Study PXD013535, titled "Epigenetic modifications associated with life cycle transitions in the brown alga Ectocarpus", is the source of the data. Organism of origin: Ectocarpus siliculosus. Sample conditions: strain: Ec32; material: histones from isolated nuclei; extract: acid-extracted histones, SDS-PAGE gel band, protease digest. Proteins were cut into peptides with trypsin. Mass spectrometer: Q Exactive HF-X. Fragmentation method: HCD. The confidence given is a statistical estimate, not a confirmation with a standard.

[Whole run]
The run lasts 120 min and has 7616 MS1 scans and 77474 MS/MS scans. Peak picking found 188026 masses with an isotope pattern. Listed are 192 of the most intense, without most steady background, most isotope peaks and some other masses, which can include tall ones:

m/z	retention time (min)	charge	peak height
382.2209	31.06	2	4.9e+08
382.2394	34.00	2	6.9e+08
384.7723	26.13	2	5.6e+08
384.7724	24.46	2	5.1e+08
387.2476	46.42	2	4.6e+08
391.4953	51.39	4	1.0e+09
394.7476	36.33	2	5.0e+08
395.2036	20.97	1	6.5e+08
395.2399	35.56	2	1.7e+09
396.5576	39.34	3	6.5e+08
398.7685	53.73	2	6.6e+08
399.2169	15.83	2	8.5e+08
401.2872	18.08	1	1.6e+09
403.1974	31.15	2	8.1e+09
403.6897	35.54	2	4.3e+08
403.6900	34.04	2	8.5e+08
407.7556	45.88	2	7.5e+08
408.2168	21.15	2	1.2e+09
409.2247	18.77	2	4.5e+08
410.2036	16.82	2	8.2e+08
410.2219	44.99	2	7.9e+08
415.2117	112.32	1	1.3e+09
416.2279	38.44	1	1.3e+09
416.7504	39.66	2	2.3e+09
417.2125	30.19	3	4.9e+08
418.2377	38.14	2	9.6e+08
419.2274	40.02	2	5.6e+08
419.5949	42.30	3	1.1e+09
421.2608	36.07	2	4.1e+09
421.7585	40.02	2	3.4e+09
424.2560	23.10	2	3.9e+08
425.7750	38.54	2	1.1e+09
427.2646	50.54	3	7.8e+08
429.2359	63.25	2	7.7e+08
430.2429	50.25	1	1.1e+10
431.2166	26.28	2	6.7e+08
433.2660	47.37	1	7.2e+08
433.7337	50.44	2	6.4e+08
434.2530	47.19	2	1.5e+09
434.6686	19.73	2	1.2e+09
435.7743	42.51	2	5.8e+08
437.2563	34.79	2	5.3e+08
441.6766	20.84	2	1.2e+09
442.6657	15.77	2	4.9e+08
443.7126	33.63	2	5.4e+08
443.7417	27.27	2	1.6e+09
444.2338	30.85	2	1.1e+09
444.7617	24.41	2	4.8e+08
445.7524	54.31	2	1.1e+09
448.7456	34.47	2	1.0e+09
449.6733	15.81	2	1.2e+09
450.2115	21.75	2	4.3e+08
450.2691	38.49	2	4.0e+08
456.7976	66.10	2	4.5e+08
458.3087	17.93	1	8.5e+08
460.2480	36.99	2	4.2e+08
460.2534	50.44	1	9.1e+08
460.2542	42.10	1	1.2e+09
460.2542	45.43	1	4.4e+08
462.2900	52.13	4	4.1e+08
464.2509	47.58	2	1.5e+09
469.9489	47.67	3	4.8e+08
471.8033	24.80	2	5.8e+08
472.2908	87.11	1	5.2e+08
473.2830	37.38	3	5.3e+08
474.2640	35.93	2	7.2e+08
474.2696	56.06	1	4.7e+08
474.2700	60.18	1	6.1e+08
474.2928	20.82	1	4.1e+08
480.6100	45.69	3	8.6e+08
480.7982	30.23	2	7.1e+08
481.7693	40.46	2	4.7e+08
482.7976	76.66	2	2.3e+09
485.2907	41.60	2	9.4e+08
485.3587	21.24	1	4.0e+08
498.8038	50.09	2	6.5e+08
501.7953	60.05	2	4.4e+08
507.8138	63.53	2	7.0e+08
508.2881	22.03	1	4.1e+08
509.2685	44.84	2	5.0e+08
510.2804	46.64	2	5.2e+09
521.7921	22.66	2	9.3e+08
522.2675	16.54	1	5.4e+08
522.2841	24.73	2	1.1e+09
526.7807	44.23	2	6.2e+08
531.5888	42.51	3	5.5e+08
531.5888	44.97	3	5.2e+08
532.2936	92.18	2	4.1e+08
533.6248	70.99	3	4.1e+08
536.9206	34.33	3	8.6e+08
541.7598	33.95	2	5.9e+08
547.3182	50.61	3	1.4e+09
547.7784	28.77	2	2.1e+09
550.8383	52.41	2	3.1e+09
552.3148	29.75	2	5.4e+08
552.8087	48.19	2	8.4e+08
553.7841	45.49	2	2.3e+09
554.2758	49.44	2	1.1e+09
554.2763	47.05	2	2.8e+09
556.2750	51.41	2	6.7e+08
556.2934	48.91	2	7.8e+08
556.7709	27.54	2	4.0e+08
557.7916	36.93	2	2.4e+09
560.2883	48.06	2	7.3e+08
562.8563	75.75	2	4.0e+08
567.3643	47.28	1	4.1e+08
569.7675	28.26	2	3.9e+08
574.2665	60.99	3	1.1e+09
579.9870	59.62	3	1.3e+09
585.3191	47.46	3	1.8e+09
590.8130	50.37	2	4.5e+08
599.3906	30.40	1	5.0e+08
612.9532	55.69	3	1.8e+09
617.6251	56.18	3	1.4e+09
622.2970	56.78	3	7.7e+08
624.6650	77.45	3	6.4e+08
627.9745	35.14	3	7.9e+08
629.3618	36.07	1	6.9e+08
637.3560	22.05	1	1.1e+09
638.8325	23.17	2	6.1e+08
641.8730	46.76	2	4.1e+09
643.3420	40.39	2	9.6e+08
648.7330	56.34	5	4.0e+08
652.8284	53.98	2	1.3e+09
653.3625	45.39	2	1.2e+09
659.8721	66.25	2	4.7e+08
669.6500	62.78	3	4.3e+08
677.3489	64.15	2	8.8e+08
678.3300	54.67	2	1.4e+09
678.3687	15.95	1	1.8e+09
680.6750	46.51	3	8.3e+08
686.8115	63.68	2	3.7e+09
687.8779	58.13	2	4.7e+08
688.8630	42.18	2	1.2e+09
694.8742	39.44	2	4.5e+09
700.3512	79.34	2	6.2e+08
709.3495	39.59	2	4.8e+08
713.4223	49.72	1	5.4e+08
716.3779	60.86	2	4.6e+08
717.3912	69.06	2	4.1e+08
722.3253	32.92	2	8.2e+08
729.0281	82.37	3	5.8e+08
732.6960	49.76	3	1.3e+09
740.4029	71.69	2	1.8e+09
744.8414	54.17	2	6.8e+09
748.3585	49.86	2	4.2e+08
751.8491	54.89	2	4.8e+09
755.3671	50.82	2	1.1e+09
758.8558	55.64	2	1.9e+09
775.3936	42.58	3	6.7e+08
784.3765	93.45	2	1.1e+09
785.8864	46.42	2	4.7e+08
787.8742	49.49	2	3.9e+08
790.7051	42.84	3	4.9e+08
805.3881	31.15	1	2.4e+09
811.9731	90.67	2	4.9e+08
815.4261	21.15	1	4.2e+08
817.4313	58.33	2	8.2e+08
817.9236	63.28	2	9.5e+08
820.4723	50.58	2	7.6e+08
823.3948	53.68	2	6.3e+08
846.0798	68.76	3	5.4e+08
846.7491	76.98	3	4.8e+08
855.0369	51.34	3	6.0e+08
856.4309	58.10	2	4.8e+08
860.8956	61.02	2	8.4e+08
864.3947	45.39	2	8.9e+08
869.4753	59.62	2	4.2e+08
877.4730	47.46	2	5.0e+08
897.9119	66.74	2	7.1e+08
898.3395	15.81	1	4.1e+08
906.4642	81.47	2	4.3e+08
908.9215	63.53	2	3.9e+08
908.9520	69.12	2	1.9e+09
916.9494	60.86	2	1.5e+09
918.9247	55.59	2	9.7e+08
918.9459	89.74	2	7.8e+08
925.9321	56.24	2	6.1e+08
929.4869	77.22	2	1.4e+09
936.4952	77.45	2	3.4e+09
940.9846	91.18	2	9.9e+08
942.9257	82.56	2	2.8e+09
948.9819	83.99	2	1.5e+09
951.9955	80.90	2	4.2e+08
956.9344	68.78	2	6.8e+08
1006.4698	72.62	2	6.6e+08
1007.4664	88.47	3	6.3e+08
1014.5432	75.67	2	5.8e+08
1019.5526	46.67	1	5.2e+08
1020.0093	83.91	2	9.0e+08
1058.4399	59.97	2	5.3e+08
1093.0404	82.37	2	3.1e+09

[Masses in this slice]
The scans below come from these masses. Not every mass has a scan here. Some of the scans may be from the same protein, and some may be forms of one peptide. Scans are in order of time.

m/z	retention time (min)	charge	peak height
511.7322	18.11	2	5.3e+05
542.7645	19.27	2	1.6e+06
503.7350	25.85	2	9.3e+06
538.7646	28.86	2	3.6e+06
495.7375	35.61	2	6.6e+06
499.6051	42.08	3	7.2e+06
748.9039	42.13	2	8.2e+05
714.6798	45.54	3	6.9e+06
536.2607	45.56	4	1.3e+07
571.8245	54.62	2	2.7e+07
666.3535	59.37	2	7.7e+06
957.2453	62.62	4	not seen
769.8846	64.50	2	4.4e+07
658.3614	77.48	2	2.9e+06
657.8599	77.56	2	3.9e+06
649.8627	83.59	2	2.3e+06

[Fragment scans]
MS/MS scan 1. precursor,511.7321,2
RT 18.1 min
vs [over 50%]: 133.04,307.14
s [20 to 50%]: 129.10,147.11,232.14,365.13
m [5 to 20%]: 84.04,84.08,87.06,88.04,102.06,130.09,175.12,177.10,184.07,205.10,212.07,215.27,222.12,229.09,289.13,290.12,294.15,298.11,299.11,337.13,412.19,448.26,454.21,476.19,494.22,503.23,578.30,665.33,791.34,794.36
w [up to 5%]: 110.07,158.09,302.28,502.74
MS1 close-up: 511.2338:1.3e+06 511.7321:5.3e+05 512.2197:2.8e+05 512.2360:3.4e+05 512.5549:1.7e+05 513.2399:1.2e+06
Peak assignments: 147.11 -> y1, 294.15 -> y2, 578.30 -> y5, 665.33 -> y6, 794.36 -> y7, 229.09 -> b2, 129.10 -> y1-H2O, 130.09 -> y1-NH3, 212.07 -> b2-NH3, 87.06 -> a1, 503.23 -> precursor-NH3++, 84.04 -> Imm-E-H2O, 84.08 -> Imm-K-NH3, 102.06 -> Imm-E
Top hit: NNESNGIM(ox)K
Conf.: high, 99%

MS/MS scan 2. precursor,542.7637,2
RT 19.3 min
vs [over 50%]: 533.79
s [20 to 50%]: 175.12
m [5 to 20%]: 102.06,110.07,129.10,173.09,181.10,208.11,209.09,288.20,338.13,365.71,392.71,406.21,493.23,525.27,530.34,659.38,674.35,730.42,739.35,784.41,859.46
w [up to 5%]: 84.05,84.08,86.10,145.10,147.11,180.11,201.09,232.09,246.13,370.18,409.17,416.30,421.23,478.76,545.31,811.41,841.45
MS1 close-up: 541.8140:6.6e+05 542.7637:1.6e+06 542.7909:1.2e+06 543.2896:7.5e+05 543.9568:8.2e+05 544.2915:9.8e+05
Peak assignments: 175.12 -> y1, 545.31 -> y5, 674.35 -> y6, 811.41 -> y7, 406.21 -> y7++, 493.23 -> y8++, 246.13 -> a2, 84.05 -> Imm-E-H2O, 102.06 -> Imm-E, 110.07 -> Imm-H
Top hit: VC(pam)HEAAVER
Conf.: fairly high, 90%

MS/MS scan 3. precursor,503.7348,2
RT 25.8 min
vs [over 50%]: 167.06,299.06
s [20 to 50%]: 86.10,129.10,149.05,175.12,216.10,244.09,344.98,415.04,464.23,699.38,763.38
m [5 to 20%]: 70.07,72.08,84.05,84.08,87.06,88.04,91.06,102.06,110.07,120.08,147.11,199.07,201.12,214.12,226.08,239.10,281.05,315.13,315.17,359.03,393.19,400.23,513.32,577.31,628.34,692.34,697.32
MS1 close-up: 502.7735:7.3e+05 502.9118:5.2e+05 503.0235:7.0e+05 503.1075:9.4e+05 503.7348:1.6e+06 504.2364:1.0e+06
Peak assignments: 175.12 -> y1, 393.19 -> y3, 464.23 -> y4, 577.31 -> y5, 692.34 -> y6, 763.38 -> y7, 244.09 -> b2, 315.13 -> b3, 400.23 -> y4-CH4SO, 513.32 -> y5-CH4SO, 628.34 -> y6-CH4SO, 699.38 -> y7-CH4SO, 226.08 -> b2-H2O, 87.06 -> a1, 216.10 -> a2, 84.05 -> Imm-E-H2O, 86.10 -> Imm-L/I, 88.04 -> Imm-D, 102.06 -> Imm-E
Top hit: NEADIAAM(ox)R
Conf.: high, 99%

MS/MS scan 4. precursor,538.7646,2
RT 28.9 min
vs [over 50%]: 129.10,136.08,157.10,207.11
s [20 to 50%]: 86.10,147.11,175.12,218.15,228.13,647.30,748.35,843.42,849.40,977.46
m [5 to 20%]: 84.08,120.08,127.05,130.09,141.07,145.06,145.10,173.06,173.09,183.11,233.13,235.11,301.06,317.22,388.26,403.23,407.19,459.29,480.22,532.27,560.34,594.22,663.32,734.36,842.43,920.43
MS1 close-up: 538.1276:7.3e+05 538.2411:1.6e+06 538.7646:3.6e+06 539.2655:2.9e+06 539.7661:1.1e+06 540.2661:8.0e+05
Peak assignments: 175.12 -> y1, 403.23 -> y3, 532.27 -> y4, 647.30 -> y5, 748.35 -> y6, 849.40 -> y7, 920.43 -> y8, 977.46 -> y9, 157.10 -> b2, 228.13 -> b3, 480.22 -> y9-H2O++, 129.10 -> a2, 145.10 -> AT-CO internal, 173.09 -> AT internal, 86.10 -> Imm-L/I
Top hit: VGATTDEIDR
Conf.: high, 99%

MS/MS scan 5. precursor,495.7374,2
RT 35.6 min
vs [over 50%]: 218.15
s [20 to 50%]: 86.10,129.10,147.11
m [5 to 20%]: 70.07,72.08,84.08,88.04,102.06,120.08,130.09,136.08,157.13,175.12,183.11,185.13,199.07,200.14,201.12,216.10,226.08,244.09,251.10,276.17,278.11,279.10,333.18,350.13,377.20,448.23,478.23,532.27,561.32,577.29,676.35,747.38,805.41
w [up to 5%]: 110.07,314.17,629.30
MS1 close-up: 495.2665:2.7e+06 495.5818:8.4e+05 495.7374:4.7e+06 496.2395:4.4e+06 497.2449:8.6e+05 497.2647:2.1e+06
Against scan 3, the neutral mass is about 15.99 Da lighter. The peaks in common include scan 3's b2 and y1. Moved by the same mass: scan 3's y3 to 377.20, y4 to 448.23, y5 to 561.32, y6 to 676.35, y7 to 747.38.
Peak assignments: 175.12 -> y1, 377.20 -> y3, 448.23 -> y4, 561.32 -> y5, 676.35 -> y6, 747.38 -> y7, 244.09 -> b2, 226.08 -> b2-H2O, 216.10 -> a2, 86.10 -> Imm-L/I, 88.04 -> Imm-D, 102.06 -> Imm-E
Top hit: NEADIAAMR
Conf.: high, 99%

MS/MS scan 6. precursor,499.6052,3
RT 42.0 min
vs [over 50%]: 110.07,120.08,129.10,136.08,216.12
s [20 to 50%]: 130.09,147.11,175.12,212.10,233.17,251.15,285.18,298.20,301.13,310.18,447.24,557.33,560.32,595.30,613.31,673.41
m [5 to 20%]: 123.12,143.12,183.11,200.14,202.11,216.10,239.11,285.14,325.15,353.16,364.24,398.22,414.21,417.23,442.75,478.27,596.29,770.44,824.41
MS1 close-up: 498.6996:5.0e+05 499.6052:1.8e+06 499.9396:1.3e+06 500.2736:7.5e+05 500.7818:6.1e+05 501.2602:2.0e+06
Peak assignments: 147.11 -> y1, 310.18 -> y2, 447.24 -> y3, 560.32 -> y4, 673.41 -> y5, 442.75 -> y7++, 398.22 -> b3, 613.31 -> b5, 824.41 -> b7, 129.10 -> y1-H2O, 130.09 -> y1-NH3, 595.30 -> b5-H2O, 233.17 -> a2, 212.10 -> NP internal, 216.10 -> TN internal, 239.11 -> HT internal, 251.15 -> LH internal, 285.14 -> FH internal, 301.13 -> HY internal, 353.16 -> HTN internal, 364.24 -> ILH internal, 414.21 -> LHY internal, 478.27 -> NILH internal, 110.07 -> Imm-H, 120.08 -> Imm-F, 136.08 -> Imm-Y
Top hit: LFHTNPNILHYK
Conf.: high, 99%

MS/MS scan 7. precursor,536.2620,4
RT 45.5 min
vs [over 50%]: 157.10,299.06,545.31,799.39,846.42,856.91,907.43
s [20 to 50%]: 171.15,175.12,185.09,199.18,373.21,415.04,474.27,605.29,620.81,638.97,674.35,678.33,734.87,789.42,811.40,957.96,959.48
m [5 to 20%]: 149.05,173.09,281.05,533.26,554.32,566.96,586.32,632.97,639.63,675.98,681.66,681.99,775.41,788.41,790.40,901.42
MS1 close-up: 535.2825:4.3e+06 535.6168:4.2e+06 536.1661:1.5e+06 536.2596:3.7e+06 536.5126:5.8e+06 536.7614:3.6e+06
Relative to scan 2, the neutral mass is about 1057.51 Da heavier. Shared peaks include that scan's y1, y5, y6 and y7.
Peak assignments: 175.12 -> y1, 474.27 -> y4, 545.31 -> y5, 674.35 -> y6, 811.40 -> y7, 620.81 -> y10++, 678.33 -> y11++, 734.87 -> y12++, 799.39 -> y13++, 856.91 -> y14++, 907.43 -> y15++, 605.29 -> y15+++, 957.96 -> y16++, 638.97 -> y16+++, 681.66 -> y18+++, 157.10 -> b2, 173.09 -> AT internal, 681.99 -> y18+++ 13C
Top hit: VGATTDEIDRVC(pam)HEAAVER
Conf.: medium, 70%

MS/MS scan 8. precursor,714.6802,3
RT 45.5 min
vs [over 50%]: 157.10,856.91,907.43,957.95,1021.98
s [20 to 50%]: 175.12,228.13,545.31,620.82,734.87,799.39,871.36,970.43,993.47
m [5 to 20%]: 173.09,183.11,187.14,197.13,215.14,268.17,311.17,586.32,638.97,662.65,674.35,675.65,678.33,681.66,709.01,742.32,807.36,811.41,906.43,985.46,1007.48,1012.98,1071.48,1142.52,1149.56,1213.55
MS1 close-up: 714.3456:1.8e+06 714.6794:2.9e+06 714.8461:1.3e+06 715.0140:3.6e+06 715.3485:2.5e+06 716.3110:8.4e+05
Against scan 2, the neutral mass is about 1057.51 Da heavier. Recurring here: scan 2's y1, y5, y6 and y7. Shifted by that mass, divided by the ion's charge: that scan's y8++ to 1021.98 (y18++ here).
Peak assignments: 175.12 -> y1, 545.31 -> y5, 674.35 -> y6, 811.41 -> y7, 985.46 -> y8, 620.82 -> y10++, 678.33 -> y11++, 734.87 -> y12++, 799.39 -> y13++, 856.91 -> y14++, 907.43 -> y15++, 957.95 -> y16++, 638.97 -> y16+++, 993.47 -> y17++, 662.65 -> y17+++, 1021.98 -> y18++, 681.66 -> y18+++, 157.10 -> b2, 228.13 -> b3, 1012.98 -> y18-H2O++, 311.17 -> b4-H2O, 709.01 -> precursor-NH3+++, 173.09 -> AT internal
Top hit: VGATTDEIDRVC(pam)HEAAVER
Conf.: fairly high, 90%

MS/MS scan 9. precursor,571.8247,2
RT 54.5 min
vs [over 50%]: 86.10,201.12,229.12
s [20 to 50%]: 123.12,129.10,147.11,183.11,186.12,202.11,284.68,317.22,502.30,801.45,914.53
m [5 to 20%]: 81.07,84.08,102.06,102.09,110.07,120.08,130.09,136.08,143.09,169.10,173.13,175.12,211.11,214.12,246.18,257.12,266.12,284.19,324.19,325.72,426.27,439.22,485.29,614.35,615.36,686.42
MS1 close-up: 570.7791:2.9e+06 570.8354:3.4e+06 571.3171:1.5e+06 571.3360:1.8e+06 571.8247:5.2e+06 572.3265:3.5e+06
Peak assignments: 147.11 -> y1, 246.18 -> y2, 317.22 -> y3, 502.30 -> y5, 686.42 -> y7, 801.45 -> y8, 914.53 -> y9, 229.12 -> b2, 129.10 -> y1-H2O, 130.09 -> y1-NH3, 211.11 -> b2-H2O, 324.19 -> b3-H2O, 439.22 -> b4-H2O, 102.06 -> a1, 201.12 -> a2, 257.12 -> AGQ internal, 84.08 -> Imm-K-NH3, 86.10 -> Imm-L/I
Top hit: EVLDLAGQAVK
Conf.: high, 99%

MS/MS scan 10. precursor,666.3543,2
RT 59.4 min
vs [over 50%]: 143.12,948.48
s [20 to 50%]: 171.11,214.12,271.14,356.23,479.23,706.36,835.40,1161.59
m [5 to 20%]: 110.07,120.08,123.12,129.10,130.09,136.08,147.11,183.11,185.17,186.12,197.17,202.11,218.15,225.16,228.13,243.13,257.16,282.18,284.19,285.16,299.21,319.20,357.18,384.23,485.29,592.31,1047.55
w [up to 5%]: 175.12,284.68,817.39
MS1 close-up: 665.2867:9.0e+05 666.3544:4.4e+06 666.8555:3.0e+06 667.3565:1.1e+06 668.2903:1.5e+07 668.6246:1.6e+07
Peak assignments: 147.11 -> y1, 218.15 -> y2, 319.20 -> y3, 479.23 -> y4, 592.31 -> y5, 706.36 -> y6, 835.40 -> y7, 948.48 -> y8, 1047.55 -> y9, 1161.59 -> y11, 171.11 -> b2, 228.13 -> b3, 285.16 -> b4, 384.23 -> b5, 129.10 -> y1-H2O, 130.09 -> y1-NH3, 817.39 -> y7-H2O, 143.12 -> a2, 257.16 -> a4, 356.23 -> a5, 214.12 -> GGV internal, 243.13 -> IE internal, 357.18 -> IEN internal
Top hit: GIGGVIENLC(cam)TAK
Conf.: high, 99%

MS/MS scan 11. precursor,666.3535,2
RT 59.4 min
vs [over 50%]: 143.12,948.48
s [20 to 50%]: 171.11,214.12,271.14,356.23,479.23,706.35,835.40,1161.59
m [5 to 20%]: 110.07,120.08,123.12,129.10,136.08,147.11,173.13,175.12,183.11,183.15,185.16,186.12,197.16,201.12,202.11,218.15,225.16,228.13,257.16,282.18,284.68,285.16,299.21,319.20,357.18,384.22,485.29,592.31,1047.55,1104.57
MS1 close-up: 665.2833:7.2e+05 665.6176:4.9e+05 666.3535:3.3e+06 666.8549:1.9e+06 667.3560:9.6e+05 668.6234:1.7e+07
The same precursor as scan 10 and at about the same time. Recurring here: scan 10's y3, y4, y5, y6, y7, y8, y9 and y11.
Peak assignments: 147.11 -> y1, 218.15 -> y2, 319.20 -> y3, 479.23 -> y4, 592.31 -> y5, 706.35 -> y6, 835.40 -> y7, 948.48 -> y8, 1047.55 -> y9, 1104.57 -> y10, 1161.59 -> y11, 171.11 -> b2, 228.13 -> b3, 285.16 -> b4, 384.22 -> b5, 129.10 -> y1-H2O, 201.12 -> y2-NH3, 143.12 -> a2, 257.16 -> a4, 356.23 -> a5, 214.12 -> GGV internal, 357.18 -> IEN internal
Top hit: GIGGVIENLC(cam)TAK
Conf.: high, 99%

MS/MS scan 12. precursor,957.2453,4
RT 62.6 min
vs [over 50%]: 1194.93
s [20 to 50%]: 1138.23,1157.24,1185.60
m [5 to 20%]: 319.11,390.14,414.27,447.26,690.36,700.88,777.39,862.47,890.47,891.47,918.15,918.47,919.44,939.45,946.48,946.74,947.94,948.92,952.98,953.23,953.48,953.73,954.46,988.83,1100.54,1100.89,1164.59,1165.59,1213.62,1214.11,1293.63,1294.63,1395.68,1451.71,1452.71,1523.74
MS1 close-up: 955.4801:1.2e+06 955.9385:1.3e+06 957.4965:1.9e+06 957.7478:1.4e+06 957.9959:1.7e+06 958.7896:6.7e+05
Peak assignments: 414.27 -> y4, 862.47 -> y8, 700.88 -> y13++, 1213.62 -> b23++, 918.15 -> b26+++, 988.83 -> b28+++, 1138.23 -> b32+++, 1157.24 -> b33+++, 1194.93 -> b34+++, 952.98 -> precursor-NH3++++, 953.23 -> precursor-NH3++++ 13C, 953.48 -> precursor-NH3++++ 13C2, 953.73 -> precursor-NH3++++ 13C3
Top hit: SGFAYTGELRPGTQSPTRPVPPEIGRPDYAVDGIPK
Conf.: low, 60%

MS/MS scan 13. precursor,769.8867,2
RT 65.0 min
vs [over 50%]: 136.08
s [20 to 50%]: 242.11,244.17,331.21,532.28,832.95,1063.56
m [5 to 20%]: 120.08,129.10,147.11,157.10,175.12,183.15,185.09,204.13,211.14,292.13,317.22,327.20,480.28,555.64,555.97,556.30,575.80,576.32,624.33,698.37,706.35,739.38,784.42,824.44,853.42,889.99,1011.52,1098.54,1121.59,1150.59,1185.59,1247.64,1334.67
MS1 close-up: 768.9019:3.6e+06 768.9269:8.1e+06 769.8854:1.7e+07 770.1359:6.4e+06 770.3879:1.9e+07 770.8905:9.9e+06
Peak assignments: 147.11 -> y1, 244.17 -> y2, 739.38 -> y6, 853.42 -> y7, 1063.56 -> y9, 532.28 -> y9++, 1150.59 -> y10, 575.80 -> y10++, 1247.64 -> y11, 624.33 -> y11++, 292.13 -> b3, 129.10 -> y1-H2O, 157.10 -> PS-CO internal, 183.15 -> PL-CO internal, 185.09 -> PS internal, 211.14 -> PL internal, 120.08 -> Imm-F, 136.08 -> Imm-Y
Top hit: GAYPSPLNYQGFPK
Conf.: high, 99%

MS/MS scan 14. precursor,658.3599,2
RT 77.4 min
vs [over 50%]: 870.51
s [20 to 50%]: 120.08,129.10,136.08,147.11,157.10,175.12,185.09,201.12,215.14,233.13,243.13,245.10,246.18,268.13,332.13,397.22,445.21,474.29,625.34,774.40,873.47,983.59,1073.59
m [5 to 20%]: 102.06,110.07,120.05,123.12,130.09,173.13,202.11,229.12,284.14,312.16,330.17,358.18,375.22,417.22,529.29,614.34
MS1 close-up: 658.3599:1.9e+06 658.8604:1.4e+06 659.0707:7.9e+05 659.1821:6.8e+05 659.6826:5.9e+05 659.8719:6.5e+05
Peak assignments: 147.11 -> y1, 246.18 -> y2, 375.22 -> y3, 474.29 -> y4, 870.51 -> y7, 983.59 -> y8, 614.34 -> y10++, 185.09 -> b2, 332.13 -> b3, 445.21 -> b4, 129.10 -> y1-H2O, 130.09 -> y1-NH3, 268.13 -> b3-CH4SO, 157.10 -> a2, 417.22 -> a4, 358.18 -> PM(ox)L internal, 397.22 -> LPW internal, 625.34 -> PWIVE internal, 102.06 -> Imm-E
Top hit: SPM(ox)LPWIVEVK as its M+1 isotope
Conf.: high, 99%

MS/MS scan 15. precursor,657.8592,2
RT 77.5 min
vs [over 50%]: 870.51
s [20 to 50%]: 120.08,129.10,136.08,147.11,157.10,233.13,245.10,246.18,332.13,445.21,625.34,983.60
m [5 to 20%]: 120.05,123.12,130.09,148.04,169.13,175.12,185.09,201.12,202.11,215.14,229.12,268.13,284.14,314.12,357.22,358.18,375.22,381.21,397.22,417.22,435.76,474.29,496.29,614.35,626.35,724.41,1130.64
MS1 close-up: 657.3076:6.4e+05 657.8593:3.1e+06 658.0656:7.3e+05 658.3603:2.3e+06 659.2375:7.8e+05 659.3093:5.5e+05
Peak assignments: 147.11 -> y1, 246.18 -> y2, 375.22 -> y3, 474.29 -> y4, 870.51 -> y7, 435.76 -> y7++, 983.60 -> y8, 1130.64 -> y9, 614.35 -> y10++, 185.09 -> b2, 332.13 -> b3, 445.21 -> b4, 129.10 -> y1-H2O, 130.09 -> y1-NH3, 357.22 -> y3-H2O, 268.13 -> b3-CH4SO, 314.12 -> b3-H2O, 381.21 -> b4-CH4SO, 157.10 -> a2, 417.22 -> a4, 201.12 -> VE-CO internal, 229.12 -> VE internal, 245.10 -> PM(ox) internal, 284.14 -> PW internal, 358.18 -> PM(ox)L internal, 397.22 -> LPW internal, 496.29 -> PWIV internal, 625.34 -> PWIVE internal, 724.41 -> PWIVEV internal
Top hit: SPM(ox)LPWIVEVK
Conf.: high, 99%

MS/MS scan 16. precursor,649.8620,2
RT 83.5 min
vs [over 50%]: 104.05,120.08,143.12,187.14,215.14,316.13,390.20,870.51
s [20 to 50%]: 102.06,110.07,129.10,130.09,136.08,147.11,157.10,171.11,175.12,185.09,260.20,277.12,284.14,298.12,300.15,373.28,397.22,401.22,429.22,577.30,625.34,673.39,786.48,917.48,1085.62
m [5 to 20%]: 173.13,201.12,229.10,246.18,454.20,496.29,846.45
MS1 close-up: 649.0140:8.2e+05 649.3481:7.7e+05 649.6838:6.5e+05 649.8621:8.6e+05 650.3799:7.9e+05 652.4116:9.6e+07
Against scan 15, this peptide measures about 15.99 Da lighter. Shared peaks include that scan's b2, y1, y2 and y7. Shifted by that mass: that scan's b3 to 316.13, b4 to 429.22.
Peak assignments: 147.11 -> y1, 246.18 -> y2, 870.51 -> y7, 185.09 -> b2, 316.13 -> b3, 429.22 -> b4, 129.10 -> y1-H2O, 130.09 -> y1-NH3, 298.12 -> b3-H2O, 157.10 -> a2, 401.22 -> a4, 397.22 -> LPW internal, 625.34 -> PWIVE internal, 102.06 -> Imm-E, 104.05 -> Imm-M
Top hit: SPMLPWIVEVK
Conf.: high, 99%

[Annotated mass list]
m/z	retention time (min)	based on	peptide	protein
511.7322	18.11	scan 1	NNESNGIM(ox)K	Methionine aminopeptidase (D8LNA6)
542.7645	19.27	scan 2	VC(pam)HEAAVER	Methionine aminopeptidase (D8LNA6)
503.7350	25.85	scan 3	NEADIAAM(ox)R	Methionine aminopeptidase (D8LNA6)
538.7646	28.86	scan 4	VGATTDEIDR	Methionine aminopeptidase (D8LNA6)
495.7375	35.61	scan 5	NEADIAAMR	Methionine aminopeptidase (D8LNA6)
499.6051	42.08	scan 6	LFHTNPNILHYK	Methionine aminopeptidase (D8LNA6)
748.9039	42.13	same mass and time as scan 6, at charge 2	LFHTNPNILHYK	Methionine aminopeptidase (D8LNA6)
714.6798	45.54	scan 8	VGATTDEIDRVC(pam)HEAAVER	Methionine aminopeptidase (D8LNA6)
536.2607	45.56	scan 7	VGATTDEIDRVC(pam)HEAAVER (uncertain)	Methionine aminopeptidase (D8LNA6), if the peptide is right
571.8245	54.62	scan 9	EVLDLAGQAVK	Methionine aminopeptidase (D8LNA6)
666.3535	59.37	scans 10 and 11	GIGGVIENLC(cam)TAK	Methionine aminopeptidase (D8LNA6)
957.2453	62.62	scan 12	SGFAYTGELRPGTQSPTRPVPPEIGRPDYAVDGIPK (uncertain)	Methionine aminopeptidase (D8LNA6), if the peptide is right
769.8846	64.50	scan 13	GAYPSPLNYQGFPK	Methionine aminopeptidase (D8LNA6)
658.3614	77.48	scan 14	SPM(ox)LPWIVEVK as its M+1 isotope	Methionine aminopeptidase (D8LNA6)
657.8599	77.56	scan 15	SPM(ox)LPWIVEVK	Methionine aminopeptidase (D8LNA6)
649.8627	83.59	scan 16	SPMLPWIVEVK	Methionine aminopeptidase (D8LNA6)

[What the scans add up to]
- Scans 1, 2, 3, 4, 5, 6, 8, 9, 10, 11, 13, 14, 15 and 16: 10 peptides of Methionine aminopeptidase (Esi_0044_0017, D8LNA6). These scans cover residues 138-157, 165-208, 288-300 and 316-336 of its 402 residues. Scans 7 and 12 may belong here too.